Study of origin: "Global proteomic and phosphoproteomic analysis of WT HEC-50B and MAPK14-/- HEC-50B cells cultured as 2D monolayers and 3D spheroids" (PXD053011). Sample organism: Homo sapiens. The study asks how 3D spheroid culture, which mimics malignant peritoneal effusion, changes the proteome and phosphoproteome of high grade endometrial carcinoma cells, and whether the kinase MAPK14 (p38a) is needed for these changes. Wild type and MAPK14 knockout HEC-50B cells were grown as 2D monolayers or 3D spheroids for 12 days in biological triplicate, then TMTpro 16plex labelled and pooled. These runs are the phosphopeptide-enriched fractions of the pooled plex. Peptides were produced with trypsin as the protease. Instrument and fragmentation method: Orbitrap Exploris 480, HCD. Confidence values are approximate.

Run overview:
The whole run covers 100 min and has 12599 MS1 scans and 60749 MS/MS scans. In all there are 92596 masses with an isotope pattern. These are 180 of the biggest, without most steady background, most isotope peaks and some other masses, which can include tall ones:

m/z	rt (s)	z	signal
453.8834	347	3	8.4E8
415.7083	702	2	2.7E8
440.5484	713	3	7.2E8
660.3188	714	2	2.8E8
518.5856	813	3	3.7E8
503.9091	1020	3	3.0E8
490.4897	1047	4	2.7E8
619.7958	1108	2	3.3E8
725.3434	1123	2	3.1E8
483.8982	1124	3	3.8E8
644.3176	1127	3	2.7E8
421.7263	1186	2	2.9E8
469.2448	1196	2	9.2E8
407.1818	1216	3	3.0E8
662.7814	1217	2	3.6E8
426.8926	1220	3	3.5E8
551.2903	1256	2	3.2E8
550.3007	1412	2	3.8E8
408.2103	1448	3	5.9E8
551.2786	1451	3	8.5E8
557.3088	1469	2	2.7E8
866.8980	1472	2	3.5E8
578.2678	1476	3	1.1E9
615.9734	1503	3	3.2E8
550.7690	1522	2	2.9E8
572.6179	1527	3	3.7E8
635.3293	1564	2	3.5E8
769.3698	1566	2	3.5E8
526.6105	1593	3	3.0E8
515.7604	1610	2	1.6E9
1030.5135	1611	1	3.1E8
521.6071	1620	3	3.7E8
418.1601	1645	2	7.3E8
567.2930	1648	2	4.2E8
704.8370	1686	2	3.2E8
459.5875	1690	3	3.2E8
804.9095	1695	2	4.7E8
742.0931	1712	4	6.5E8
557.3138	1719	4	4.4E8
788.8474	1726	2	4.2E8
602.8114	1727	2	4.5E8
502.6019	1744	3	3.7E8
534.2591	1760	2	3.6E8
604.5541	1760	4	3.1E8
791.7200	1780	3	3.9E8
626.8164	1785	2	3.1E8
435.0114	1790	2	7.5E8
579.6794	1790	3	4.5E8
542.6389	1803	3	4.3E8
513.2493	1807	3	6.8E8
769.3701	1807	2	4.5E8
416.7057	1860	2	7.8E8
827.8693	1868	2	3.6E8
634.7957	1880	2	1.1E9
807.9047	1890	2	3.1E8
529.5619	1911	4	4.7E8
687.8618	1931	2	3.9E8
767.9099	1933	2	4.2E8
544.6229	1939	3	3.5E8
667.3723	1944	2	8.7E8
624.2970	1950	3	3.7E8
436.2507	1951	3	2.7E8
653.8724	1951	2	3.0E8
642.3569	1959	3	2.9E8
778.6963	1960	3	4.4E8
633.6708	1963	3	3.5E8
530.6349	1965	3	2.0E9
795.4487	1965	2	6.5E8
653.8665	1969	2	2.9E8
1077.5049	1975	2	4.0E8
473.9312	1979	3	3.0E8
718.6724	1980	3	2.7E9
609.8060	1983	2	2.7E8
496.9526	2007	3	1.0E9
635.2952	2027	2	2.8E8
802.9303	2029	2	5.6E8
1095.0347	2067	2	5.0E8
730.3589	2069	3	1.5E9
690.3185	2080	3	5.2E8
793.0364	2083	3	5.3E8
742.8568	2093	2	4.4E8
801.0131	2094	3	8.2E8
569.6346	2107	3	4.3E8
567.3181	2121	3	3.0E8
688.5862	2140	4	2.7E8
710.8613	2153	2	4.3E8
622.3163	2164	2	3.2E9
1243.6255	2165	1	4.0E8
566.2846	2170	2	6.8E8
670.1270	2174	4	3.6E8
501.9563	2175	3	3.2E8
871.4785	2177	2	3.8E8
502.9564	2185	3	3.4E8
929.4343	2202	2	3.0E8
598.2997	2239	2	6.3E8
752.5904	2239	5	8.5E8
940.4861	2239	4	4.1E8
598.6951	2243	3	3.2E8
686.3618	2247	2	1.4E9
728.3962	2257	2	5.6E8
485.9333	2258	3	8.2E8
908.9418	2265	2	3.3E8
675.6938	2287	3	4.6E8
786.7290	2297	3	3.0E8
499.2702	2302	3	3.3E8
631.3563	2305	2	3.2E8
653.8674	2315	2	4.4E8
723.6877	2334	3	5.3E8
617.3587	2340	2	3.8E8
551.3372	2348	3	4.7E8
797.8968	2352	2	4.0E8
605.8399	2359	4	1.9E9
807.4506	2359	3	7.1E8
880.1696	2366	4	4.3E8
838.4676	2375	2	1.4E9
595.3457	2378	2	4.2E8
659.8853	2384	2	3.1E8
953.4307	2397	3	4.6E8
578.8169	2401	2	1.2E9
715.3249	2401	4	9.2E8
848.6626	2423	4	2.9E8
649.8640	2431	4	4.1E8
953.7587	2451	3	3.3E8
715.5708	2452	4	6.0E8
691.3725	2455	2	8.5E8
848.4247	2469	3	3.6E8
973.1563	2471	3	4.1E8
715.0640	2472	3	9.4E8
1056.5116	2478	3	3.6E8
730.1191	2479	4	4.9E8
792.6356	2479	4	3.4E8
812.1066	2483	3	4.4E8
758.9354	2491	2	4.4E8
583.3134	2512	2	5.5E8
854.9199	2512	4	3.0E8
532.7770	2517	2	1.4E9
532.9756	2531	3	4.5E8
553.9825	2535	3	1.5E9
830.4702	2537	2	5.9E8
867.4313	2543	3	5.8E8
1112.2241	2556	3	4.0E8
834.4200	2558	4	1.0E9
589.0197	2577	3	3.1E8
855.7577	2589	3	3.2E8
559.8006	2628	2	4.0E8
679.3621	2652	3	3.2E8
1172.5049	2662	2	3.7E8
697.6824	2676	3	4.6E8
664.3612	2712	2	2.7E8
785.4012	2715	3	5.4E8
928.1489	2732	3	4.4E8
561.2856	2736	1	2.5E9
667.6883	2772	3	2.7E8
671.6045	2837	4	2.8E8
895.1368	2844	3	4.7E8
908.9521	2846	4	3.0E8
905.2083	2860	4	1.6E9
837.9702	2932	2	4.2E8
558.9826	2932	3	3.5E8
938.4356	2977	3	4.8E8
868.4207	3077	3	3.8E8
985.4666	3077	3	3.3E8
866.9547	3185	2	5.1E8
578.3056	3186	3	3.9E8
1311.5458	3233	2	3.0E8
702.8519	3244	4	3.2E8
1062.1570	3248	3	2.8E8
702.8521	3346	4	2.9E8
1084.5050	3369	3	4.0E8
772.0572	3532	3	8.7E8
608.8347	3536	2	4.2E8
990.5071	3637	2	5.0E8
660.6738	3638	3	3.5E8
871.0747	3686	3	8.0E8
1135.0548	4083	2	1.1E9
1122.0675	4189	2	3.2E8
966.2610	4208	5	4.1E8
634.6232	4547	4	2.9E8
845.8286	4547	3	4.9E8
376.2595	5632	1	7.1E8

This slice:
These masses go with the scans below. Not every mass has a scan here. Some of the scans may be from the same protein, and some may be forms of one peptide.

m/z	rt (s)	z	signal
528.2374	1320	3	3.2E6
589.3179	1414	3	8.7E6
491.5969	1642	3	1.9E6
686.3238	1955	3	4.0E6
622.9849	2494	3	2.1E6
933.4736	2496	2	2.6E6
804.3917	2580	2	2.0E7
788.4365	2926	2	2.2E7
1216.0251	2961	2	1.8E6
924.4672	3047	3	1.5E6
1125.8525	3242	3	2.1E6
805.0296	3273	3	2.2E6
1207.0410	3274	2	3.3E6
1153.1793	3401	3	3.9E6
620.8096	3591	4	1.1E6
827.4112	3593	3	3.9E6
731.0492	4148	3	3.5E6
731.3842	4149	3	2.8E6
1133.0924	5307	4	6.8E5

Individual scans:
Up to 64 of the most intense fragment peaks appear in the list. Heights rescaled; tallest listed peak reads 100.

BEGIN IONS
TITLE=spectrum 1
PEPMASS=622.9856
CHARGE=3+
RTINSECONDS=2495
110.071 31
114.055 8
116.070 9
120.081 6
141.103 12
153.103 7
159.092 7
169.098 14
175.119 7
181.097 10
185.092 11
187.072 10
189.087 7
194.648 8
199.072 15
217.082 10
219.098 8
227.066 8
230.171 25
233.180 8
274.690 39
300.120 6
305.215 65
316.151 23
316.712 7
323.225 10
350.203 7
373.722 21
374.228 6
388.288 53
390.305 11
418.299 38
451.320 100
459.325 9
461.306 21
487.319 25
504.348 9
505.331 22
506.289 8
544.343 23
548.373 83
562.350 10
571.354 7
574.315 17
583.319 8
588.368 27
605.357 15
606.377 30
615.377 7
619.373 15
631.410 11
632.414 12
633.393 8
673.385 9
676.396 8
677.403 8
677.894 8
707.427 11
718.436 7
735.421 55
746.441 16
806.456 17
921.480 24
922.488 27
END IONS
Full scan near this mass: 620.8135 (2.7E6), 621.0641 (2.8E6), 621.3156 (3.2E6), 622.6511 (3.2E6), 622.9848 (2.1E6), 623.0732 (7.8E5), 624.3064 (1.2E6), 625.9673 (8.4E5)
Marked peaks: y1 +K(tmtpro) 451.320 | y2 +P 548.373 | y2^2 274.690 | b1 +(tmtpro)-L 418.299 | b2 +S 505.331 | b3 +T 606.377 | b4 +E 735.421 | b5 +A 806.456 | b6 +D 921.480 | y3-98 631.410 | y4-98 746.441 | y4-98^2 373.722 | b2-18 487.319 | b3-18 588.368 | a1 390.305 | a4 707.427 | internal AD 187.072 | internal ST 189.087 | internal DT-18 199.072 | internal DT 217.082 | cleaved tag 305.215 | y3-98 isotope 632.414 | b6 isotope 922.488
Top hit: (tmtpro)-LSTEADTDT(ph)PK(tmtpro) picked at isotope +1, 0.95

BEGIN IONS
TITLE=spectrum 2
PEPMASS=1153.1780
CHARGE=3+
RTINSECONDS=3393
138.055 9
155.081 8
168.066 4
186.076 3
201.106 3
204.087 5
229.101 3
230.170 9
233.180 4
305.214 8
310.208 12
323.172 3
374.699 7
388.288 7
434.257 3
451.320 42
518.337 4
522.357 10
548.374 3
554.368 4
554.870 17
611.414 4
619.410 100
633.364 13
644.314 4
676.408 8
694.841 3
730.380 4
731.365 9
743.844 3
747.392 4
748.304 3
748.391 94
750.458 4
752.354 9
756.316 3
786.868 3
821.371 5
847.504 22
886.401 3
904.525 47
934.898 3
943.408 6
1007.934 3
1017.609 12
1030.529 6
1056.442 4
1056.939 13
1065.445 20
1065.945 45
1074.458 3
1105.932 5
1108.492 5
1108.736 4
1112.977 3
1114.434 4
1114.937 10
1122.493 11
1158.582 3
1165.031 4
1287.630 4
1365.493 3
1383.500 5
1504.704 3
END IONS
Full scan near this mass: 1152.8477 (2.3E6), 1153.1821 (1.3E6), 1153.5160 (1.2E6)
Marked peaks: y1 +K(tmtpro) 451.320 | y2 +A 522.357 | y3 +P 619.410 | y3^2 310.208 | y5 +PM 847.504 | y6 +G 904.525 | y7 +I 1017.609 | b2 +(tmtpro)-GR 518.337 | b3 +D 633.364 | b4 +D 748.391 | b4^2 374.699 | b7 +PGQ 1030.529 | b8 +Q 1158.582 | b9 +E 1287.630 | b9^2 644.314 | b10^2 +T 694.841 | b11^2 +D 752.354 | b4-18 730.380 | b4-17 731.365 | b11-17^2 743.844 | b12-98^2 786.868 | b17-98^2 1114.434 | internal PG 155.081 | internal PM-28 201.106 | internal PM 229.101 | cleaved tag 305.214 | b17-98^2 isotope 1114.937
Top hit: (tmtpro)-GRDDPGQQETDS(ph)S(ph)EDEDIIGPMPAK(tmtpro) picked at isotope +2, 0.98

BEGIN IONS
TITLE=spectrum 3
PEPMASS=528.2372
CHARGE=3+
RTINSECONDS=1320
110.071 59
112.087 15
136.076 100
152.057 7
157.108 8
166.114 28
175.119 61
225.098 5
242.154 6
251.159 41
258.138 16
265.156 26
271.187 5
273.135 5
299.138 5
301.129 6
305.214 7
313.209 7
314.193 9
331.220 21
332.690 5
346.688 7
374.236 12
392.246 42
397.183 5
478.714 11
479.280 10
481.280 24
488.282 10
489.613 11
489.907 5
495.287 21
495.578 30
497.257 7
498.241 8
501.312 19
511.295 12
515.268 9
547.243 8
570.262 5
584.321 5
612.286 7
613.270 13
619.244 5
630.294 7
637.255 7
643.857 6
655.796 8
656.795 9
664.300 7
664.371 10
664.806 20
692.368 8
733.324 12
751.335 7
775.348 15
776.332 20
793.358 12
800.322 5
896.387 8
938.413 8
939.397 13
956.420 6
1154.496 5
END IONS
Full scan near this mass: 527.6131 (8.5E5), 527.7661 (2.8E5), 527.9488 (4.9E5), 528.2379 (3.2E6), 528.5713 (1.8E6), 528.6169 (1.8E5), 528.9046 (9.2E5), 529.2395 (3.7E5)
Marked peaks: y1 +R 175.119 | y2 +R 331.220 | y2^2 166.114 | b1 +(tmtpro)-S 392.246 | b2^2 +H 265.156 | b3 +Y 692.368 | b3^2 346.688 | y1-18 157.108 | y2-18 313.209 | y2-17 314.193 | y4-98 515.268 | y4-98^2 258.138 | y5-98 630.294 | y6-98 793.358 | y6-98^2 397.183 | y7-98 956.420 | y7-98^2 478.714 | y8-98^2 547.243 | b2-18 511.295 | a2 501.312 | a3 664.371 | parent-98^3 495.578 | internal HY-28 273.135 | internal HY 301.129 | immonium H 110.071 | immonium R-17 112.087 | immonium Y 136.076 | cleaved tag 305.214
Top hit: (tmtpro)-SHYYDS(ph)DRR, 0.99

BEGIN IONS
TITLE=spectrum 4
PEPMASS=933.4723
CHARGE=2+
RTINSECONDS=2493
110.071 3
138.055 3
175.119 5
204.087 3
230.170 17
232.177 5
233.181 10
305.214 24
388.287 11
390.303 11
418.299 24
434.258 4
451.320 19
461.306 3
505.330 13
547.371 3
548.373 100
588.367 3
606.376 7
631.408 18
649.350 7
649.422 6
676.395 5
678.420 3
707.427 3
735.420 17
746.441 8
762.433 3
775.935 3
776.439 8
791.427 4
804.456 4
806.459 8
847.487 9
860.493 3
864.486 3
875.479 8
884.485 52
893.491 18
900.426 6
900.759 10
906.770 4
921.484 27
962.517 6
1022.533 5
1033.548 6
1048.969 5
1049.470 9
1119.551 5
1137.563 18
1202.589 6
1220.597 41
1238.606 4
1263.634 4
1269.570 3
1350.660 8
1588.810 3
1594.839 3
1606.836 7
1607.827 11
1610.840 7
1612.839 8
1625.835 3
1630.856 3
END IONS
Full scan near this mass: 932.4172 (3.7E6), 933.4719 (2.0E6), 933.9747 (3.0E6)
Marked peaks: y1 +K(tmtpro) 451.320 | y2 +P 548.373 | b1 +(tmtpro)-L 418.299 | b2 +S 505.330 | b3 +T 606.376 | b4 +E 735.420 | b5 +A 806.459 | b6 +D 921.484 | b7 +T 1022.533 | b8 +D 1137.563 | y3-98 631.408 | y4-98 746.441 | y5-98 847.487 | y6-98 962.517 | y7-98 1033.548 | y9-98 1263.634 | y10-98 1350.660 | b3-18 588.367 | b8-18 1119.551 | b9-98 1220.597 | a1 390.303 | a4 707.427 | a6 893.491 | parent-98^2 884.485 | cleaved tag 305.214
Top hit: (tmtpro)-LSTEADTDT(ph)PK(tmtpro), 0.99

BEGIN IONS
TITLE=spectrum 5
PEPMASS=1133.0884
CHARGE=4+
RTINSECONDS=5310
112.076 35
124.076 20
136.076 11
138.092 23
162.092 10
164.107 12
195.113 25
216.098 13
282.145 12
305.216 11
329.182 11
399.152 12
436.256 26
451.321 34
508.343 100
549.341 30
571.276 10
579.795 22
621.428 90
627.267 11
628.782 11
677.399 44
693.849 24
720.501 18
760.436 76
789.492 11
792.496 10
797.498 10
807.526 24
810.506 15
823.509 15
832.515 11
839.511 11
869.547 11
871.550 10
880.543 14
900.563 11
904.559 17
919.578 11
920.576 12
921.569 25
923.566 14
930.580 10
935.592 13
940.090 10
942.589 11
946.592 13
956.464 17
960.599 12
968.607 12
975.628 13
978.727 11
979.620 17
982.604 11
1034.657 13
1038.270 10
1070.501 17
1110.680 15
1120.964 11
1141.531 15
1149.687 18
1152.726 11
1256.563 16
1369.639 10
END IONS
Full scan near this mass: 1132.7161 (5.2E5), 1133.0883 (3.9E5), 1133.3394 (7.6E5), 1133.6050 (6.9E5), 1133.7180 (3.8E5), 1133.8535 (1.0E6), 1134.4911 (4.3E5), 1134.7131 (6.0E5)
Marked peaks: y1 +K(tmtpro) 451.321 | y2 +G 508.343 | y3 +L 621.428 | y4 +V 720.501 | y5 +S 807.526 | y6 +N 921.569 | y7 +L 1034.657 | y8 +D 1149.687 | b1 +(tmtpro)-M 436.256 | b2 +I 549.341 | b3 +Q 677.399 | b6 +T(ph)PD 1070.501 | b7 +A 1141.531 | b8 +D 1256.563 | b9 +L 1369.639 | b4-98 760.436 | internal TN 216.098 | internal TNI 329.182 | internal PDAD 399.152 | internal PDADLD 627.267 | cleaved tag 305.216
Top hit: (tmtpro)-MIQT(ph)PDADLDVTNIIQADEPTTLTTNALDLNSVLGK(tmtpro), 0.90

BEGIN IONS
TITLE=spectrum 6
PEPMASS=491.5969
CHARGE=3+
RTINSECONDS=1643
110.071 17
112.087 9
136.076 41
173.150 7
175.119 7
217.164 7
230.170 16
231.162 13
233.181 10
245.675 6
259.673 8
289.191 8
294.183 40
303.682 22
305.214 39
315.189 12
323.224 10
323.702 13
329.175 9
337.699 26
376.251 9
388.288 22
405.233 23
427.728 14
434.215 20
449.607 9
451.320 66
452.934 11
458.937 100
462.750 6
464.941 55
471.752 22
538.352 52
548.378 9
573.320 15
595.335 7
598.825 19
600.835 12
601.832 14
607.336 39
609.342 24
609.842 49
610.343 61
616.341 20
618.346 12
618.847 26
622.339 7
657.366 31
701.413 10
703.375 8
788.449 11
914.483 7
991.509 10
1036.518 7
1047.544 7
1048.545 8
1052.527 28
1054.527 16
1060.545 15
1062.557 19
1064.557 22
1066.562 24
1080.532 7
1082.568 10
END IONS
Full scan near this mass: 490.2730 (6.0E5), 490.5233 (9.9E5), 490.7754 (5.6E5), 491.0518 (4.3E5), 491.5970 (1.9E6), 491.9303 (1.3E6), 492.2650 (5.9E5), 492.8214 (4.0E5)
Marked peaks: y1 +K(tmtpro) 451.320 | y2 +S 538.352 | y3 +Y 701.413 | y4 +S 788.449 | b1^2 +(tmtpro)-R 231.162 | b2^2 +G 259.673 | y6-98 914.483 | b3-98^2 294.183 | b4-98^2 337.699 | b6-98^2 462.750 | parent-98^3 458.937 | immonium R-17 112.087 | immonium Y 136.076 | cleaved tag 305.214
Top hit: (tmtpro)-RGS(ph)SYSK(tmtpro), 0.98

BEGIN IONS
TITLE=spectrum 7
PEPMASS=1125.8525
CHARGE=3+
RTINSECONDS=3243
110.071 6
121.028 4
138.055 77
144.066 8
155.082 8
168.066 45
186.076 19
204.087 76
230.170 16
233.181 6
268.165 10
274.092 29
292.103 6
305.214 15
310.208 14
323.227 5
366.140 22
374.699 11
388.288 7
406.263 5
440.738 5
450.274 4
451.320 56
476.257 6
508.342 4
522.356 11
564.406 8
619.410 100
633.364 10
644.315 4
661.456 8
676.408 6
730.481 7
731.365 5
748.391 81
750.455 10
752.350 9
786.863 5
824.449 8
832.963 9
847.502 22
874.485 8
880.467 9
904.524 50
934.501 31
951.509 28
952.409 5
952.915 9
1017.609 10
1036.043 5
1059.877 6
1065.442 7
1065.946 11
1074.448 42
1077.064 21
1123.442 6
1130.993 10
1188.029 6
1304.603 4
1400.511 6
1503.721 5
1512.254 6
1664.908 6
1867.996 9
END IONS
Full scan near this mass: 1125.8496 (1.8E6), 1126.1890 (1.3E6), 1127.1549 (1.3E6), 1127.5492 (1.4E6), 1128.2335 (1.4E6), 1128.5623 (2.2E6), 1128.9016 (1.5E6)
Marked peaks: y1 +K(tmtpro) 451.320 | y2 +A 522.356 | y3 +P 619.410 | y3^2 310.208 | y4 +M 750.455 | y5 +P 847.502 | y6 +G 904.524 | y7 +I 1017.609 | b3 +(tmtpro)-GRD 633.364 | b4 +D 748.391 | b4^2 374.699 | b9^2 644.315 | b11^2 +TD 752.350 | b17^2 1123.442 | b4-17 731.365 | b12-98^2 786.863 | b15-98^2 952.409 | b17-98^2 1074.448 | b18-98^2 1130.993 | internal PG 155.082 | internal IGP 268.165 | cleaved tag 305.214 | b15-98^2 isotope 952.915
Top hit: (tmtpro)-GRDDPGQQETDS(ph)SEDEDIIGPMPAK(tmtpro), 0.90 or (tmtpro)-GRDDPGQQETDSS(ph)EDEDIIGPMPAK(tmtpro), 0.05

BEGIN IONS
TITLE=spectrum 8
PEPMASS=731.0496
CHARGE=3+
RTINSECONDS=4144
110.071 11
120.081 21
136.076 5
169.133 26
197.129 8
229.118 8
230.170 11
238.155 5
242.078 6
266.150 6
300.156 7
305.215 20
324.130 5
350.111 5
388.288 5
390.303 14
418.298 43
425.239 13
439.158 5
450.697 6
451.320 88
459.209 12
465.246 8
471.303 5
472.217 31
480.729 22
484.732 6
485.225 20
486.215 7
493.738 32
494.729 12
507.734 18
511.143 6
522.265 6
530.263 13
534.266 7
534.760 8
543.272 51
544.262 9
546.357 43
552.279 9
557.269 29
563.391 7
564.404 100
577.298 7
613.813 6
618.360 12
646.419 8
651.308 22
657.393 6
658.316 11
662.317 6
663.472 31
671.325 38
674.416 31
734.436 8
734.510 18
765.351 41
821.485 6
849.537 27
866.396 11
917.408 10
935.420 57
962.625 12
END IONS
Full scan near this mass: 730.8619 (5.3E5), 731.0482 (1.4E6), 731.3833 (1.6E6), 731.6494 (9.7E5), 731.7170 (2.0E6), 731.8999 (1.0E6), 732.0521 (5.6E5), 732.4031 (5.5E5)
Marked peaks: y1 +K(tmtpro) 451.320 | y2 +L 564.404 | y3 +V 663.472 | y4 +A 734.510 | y5 +D 849.537 | y6 +L 962.625 | b1 +(tmtpro)-C(cam) 465.246 | b2 +G 522.265 | b3 +E 651.308 | b4 +N 765.351 | b5 +T 866.396 | b6-98 935.420 | internal LDA 300.156 | internal PVLD 425.239 | cleaved tag 305.215
Top hit: (tmtpro)-C(cam)GENTS(ph)PVLDAVLK(tmtpro), 0.98

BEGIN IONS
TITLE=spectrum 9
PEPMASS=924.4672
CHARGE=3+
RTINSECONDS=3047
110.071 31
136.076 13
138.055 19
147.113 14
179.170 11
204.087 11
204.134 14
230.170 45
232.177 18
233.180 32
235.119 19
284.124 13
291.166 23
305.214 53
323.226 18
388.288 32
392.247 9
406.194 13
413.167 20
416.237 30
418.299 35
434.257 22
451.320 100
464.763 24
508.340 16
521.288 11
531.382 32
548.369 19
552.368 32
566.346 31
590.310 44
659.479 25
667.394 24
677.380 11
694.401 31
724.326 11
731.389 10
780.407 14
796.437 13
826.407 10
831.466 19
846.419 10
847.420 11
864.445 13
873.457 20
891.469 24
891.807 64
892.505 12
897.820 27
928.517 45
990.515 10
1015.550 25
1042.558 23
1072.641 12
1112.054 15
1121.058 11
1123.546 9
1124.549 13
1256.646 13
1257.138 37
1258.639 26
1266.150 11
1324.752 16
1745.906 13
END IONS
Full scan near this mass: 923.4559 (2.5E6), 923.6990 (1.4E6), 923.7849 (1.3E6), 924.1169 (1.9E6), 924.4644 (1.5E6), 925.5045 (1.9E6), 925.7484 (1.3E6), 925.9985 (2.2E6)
Marked peaks: y1 +K(tmtpro) 451.320 | y2 +D 566.346 | y3 +Q 694.401 | y4 +H 831.466 | y4^2 416.237 | y5 +P 928.517 | y5^2 464.763 | y6 +S 1015.550 | y9 +PLV 1324.752 | y15^2 1042.558 | b1 +(tmtpro)-S 392.247 | b2 +E 521.288 | b9^2 724.326 | y3-17 677.380 | b3-98 590.310 | b11-98^2 780.407 | b13-98 1745.906 | b13-98^2 873.457 | b17-98^2 1112.054 | parent-98^3 891.807 | internal PH 235.119 | immonium H 110.071 | cleaved tag 305.214
Top hit: (tmtpro)-SES(ph)PFRETEPLVSPHQDK(tmtpro), 0.99

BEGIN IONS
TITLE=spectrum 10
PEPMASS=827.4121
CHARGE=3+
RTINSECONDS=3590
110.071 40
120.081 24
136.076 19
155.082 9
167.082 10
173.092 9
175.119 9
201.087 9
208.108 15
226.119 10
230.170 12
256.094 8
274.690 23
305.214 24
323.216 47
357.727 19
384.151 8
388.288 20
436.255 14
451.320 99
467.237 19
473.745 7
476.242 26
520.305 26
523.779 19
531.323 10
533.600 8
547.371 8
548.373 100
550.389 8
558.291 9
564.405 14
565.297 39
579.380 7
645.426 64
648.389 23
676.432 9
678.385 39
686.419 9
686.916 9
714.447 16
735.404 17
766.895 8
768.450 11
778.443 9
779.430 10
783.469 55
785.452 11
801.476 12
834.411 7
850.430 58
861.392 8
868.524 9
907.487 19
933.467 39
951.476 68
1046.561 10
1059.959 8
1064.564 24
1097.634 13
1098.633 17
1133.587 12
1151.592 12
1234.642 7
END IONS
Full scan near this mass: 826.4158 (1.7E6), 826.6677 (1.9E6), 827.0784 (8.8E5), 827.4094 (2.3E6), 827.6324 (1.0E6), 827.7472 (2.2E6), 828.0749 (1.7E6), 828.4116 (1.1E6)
Marked peaks: y1 +K(tmtpro) 451.320 | y2 +P 548.373 | y2^2 274.690 | y3 +P 645.426 | y3^2 323.216 | b1 +(tmtpro)-M 436.255 | b2 +E 565.297 | b3 +I 678.385 | b4 +G 735.404 | b5 +D 850.430 | b6 +T 951.476 | b7 +L 1064.564 | b8 +S 1151.592 | y4-98 714.447 | y4-98^2 357.727 | y5-98 801.476 | b6-18 933.467 | b8-18 1133.587 | b9-18 1234.642 | internal TA-18 155.082 | internal TA 173.092 | internal AE 201.087 | cleaved tag 305.214
Top hit: (tmtpro)-MEIGDTLSTAEESS(ph)PPK(tmtpro), 0.98

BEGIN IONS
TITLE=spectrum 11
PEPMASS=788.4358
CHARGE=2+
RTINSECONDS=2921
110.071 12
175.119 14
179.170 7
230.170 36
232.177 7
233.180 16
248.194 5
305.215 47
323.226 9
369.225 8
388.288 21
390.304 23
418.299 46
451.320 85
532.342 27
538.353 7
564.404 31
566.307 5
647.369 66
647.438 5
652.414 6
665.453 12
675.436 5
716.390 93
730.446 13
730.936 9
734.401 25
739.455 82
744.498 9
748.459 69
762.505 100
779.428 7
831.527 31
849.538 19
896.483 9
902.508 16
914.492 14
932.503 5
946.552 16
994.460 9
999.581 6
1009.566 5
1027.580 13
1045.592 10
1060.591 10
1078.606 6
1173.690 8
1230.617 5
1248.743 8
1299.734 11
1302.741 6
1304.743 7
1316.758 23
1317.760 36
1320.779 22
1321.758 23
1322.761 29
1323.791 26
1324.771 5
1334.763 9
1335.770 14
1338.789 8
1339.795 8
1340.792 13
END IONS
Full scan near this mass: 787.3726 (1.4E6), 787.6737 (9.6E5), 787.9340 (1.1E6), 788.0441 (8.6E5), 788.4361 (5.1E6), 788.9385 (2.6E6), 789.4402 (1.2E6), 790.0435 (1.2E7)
Marked peaks: y1 +K(tmtpro) 451.320 | y2 +L 564.404 | y3 +T 665.453 | y4 +P 762.505 | b1 +(tmtpro)-L 418.299 | b2 +N 532.342 | b3 +D 647.369 | y3-18 647.438 | y4-18 744.498 | y5-98 831.527 | y6-98 946.552 | y7-98 1060.591 | b4-98 716.390 | b6-98 914.492 | b6-18 994.460 | b7-98 1027.580 | a1 390.304 | parent-18^2 779.428 | cleaved tag 305.215
Top hit: (tmtpro)-LNDS(ph)PTLK(tmtpro), 0.98

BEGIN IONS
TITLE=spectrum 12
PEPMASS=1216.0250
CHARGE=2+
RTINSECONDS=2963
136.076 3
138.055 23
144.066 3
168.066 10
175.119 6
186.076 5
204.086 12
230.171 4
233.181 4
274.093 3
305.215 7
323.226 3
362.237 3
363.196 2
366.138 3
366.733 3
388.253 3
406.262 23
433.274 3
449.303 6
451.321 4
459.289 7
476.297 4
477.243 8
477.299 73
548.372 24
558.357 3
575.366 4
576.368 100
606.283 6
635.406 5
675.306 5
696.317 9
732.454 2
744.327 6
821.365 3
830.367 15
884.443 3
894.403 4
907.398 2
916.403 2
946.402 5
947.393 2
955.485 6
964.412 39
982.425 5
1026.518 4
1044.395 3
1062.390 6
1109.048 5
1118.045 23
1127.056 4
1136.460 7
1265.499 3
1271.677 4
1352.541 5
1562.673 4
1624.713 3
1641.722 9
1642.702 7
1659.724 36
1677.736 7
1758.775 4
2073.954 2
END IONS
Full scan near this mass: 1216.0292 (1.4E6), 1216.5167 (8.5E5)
Marked peaks: y1 +R 175.119 | y3 +TS 363.196 | y4 +N 477.243 | y5 +E 606.283 | b1 +(tmtpro)-T 406.262 | b2 +A 477.299 | b3 +V 576.368 | b10 1271.677 | y6-98 675.306 | y9-98 1062.390 | y18-98^2 964.412 | b2-18 459.289 | b3-18 558.357 | a2 449.303 | a3 548.372 | immonium Y 136.076 | cleaved tag 305.215
Top hit: (tmtpro)-TAVPPLSEGDGYS(ph)S(ph)ENTSR, 0.70 or (tmtpro)-TAVPPLSEGDGY(ph)SS(ph)ENTSR, 0.15 or (tmtpro)-TAVPPLS(ph)EGDGYSS(ph)ENTSR, 0.05

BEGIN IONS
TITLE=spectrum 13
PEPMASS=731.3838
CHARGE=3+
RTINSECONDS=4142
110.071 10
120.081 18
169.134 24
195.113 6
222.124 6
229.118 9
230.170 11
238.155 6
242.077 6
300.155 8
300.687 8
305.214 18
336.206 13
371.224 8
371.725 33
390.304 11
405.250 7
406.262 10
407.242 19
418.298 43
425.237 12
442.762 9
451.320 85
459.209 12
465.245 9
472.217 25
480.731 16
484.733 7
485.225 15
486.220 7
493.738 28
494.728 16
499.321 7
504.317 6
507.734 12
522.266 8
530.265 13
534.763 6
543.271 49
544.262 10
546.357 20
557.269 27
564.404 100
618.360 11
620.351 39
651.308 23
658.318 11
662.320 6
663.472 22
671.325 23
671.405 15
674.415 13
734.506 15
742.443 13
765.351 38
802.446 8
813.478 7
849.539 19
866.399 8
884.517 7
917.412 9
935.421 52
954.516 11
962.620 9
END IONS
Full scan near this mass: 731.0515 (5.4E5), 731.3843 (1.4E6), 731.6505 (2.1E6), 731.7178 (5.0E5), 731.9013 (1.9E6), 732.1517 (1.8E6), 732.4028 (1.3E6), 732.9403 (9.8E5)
Marked peaks: y1 +K(tmtpro) 451.320 | y2 +L 564.404 | y3 +V 663.472 | y4 +A 734.506 | y5 +D 849.539 | y6 +L 962.620 | b1 +(tmtpro)-C(cam) 465.245 | b2 +G 522.266 | b3 +E 651.308 | b4 +N 765.351 | b5 +T 866.399 | b6-98 935.421 | internal LDA 300.155 | internal PVLD 425.237 | cleaved tag 305.214
Top hit: (tmtpro)-C(cam)GENTS(ph)PVLDAVLK(tmtpro) picked at isotope +1, 0.99

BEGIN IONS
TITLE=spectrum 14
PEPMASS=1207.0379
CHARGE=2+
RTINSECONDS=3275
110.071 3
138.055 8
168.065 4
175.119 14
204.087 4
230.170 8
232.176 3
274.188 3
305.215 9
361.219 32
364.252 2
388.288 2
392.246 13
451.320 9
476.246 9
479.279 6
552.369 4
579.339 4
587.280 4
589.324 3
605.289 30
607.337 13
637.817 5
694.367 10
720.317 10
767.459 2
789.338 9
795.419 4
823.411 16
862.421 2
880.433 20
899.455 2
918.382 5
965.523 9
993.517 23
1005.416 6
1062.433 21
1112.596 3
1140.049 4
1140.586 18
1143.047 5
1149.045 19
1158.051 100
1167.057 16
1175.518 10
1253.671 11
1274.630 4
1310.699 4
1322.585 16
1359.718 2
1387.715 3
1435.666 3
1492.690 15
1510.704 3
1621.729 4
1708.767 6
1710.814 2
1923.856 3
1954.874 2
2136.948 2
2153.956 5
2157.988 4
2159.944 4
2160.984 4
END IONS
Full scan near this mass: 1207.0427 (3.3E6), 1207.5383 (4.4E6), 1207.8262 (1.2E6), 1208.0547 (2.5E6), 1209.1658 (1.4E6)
Marked peaks: y1 +R 175.119 | y2 +V 274.188 | y3 +S 361.219 | y4 +D 476.246 | y5 +E 605.289 | y6 +D 720.317 | b1 +(tmtpro)-S 392.246 | b2 +S 479.279 | b3 +Q 607.337 | b4 +S 694.367 | b5 +E 823.411 | b6 +G 880.433 | b7 +I 993.517 | b8 +F 1140.586 | b9 +L 1253.671 | b10 +G 1310.699 | y5-18 587.280 | y7-98 789.338 | y8-98 918.382 | y9-98 1005.416 | y10-98 1062.433 | y11-98 1175.518 | y12-98 1322.585 | y13-98 1435.666 | y14-98 1492.690 | y15-98 1621.729 | y16-98 1708.767 | y18-98 1923.856 | b3-18 589.324 | b6-18 862.421 | b14-98 1710.814 | b16-98 1954.874 | a1 364.252 | a3 579.339 | a5 795.419 | a7 965.523 | a8 1112.596 | parent-98^2 1158.051 | cleaved tag 305.215
Top hit: (tmtpro)-SSQSEGIFLGSES(ph)DEDSVR, 0.98

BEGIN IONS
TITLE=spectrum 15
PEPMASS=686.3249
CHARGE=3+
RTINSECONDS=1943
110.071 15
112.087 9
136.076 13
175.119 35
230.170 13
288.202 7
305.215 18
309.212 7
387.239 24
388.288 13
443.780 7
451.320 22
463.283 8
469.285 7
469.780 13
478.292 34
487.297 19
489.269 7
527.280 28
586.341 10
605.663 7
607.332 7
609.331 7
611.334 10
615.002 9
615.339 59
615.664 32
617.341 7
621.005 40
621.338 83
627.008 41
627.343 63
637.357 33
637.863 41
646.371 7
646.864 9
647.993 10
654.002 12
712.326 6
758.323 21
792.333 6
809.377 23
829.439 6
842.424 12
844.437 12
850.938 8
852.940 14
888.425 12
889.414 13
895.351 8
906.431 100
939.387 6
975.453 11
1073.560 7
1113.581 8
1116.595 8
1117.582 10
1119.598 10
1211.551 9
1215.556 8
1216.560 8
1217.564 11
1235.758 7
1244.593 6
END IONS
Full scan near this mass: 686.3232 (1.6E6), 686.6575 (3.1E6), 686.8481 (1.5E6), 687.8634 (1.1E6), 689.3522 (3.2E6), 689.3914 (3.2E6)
Marked peaks: y1 +R 175.119 | y6 712.326 | y7 +P 809.377 | y8 +P 906.431 | b2^2 +(tmtpro)-RR 309.212 | y8-18 888.425 | y8-17 889.414 | y9-98 975.453 | b4-98^2 387.239 | b5-98^2 443.780 | b6-98^2 527.280 | immonium R-17 112.087 | immonium Y 136.076 | cleaved tag 305.215
Top hit: (tmtpro)-RRSS(ph)LS(ph)PPSSAYER, 0.55 or (tmtpro)-RRS(ph)SLS(ph)PPSSAYER, 0.40

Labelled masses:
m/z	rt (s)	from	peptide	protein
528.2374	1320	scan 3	(tmtpro)-SHYYDS(ph)DRR	SETD2
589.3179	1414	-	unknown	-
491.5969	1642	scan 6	(tmtpro)-RGS(ph)SYSK(tmtpro)	SETD2
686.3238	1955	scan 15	(tmtpro)-RRSS(ph)LS(ph)PPSSAYER (site uncertain)	SETD2
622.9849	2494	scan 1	(tmtpro)-LSTEADTDT(ph)PK(tmtpro) picked at isotope +1	SETD2
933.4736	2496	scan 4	(tmtpro)-LSTEADTDT(ph)PK(tmtpro)	SETD2
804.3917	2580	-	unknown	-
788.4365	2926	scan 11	(tmtpro)-LNDS(ph)PTLK(tmtpro)	SETD2
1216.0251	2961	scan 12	(tmtpro)-TAVPPLSEGDGYS(ph)S(ph)ENTSR (site uncertain)	SETD2
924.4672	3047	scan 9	(tmtpro)-SES(ph)PFRETEPLVSPHQDK(tmtpro)	SETD2
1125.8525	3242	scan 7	(tmtpro)-GRDDPGQQETDS(ph)SEDEDIIGPMPAK(tmtpro) (site uncertain)	GPALPP1
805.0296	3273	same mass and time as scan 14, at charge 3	(tmtpro)-SSQSEGIFLGSES(ph)DEDSVR	SETD2
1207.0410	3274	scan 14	(tmtpro)-SSQSEGIFLGSES(ph)DEDSVR	SETD2
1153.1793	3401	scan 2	(tmtpro)-GRDDPGQQETDS(ph)S(ph)EDEDIIGPMPAK(tmtpro) picked at isotope +2	GPALPP1
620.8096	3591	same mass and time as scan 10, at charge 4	(tmtpro)-MEIGDTLSTAEESS(ph)PPK(tmtpro)	SETD2
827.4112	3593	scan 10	(tmtpro)-MEIGDTLSTAEESS(ph)PPK(tmtpro)	SETD2
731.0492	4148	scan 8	(tmtpro)-C(cam)GENTS(ph)PVLDAVLK(tmtpro)	SETD2
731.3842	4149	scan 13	(tmtpro)-C(cam)GENTS(ph)PVLDAVLK(tmtpro) picked at isotope +1	SETD2
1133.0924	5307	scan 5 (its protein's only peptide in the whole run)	(tmtpro)-MIQT(ph)PDADLDVTNIIQADEPTTLTTNALDLNSVLGK(tmtpro)	AIMP2 (rests on one peptide)

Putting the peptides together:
- Scans 1, 3, 4, 6, 8, 9, 10, 11, 12, 13, 14 and 15: 10 peptides of Histone-lysine N-methyltransferase SETD2 (SETD2, Q9BYW2). These scans cover residues 118-134, 311-329, 425-433, 541-547, 621-628, 742-759, 900-913, 1832-1850, 1864-1874 and 2077-2090 of its 2564 residues.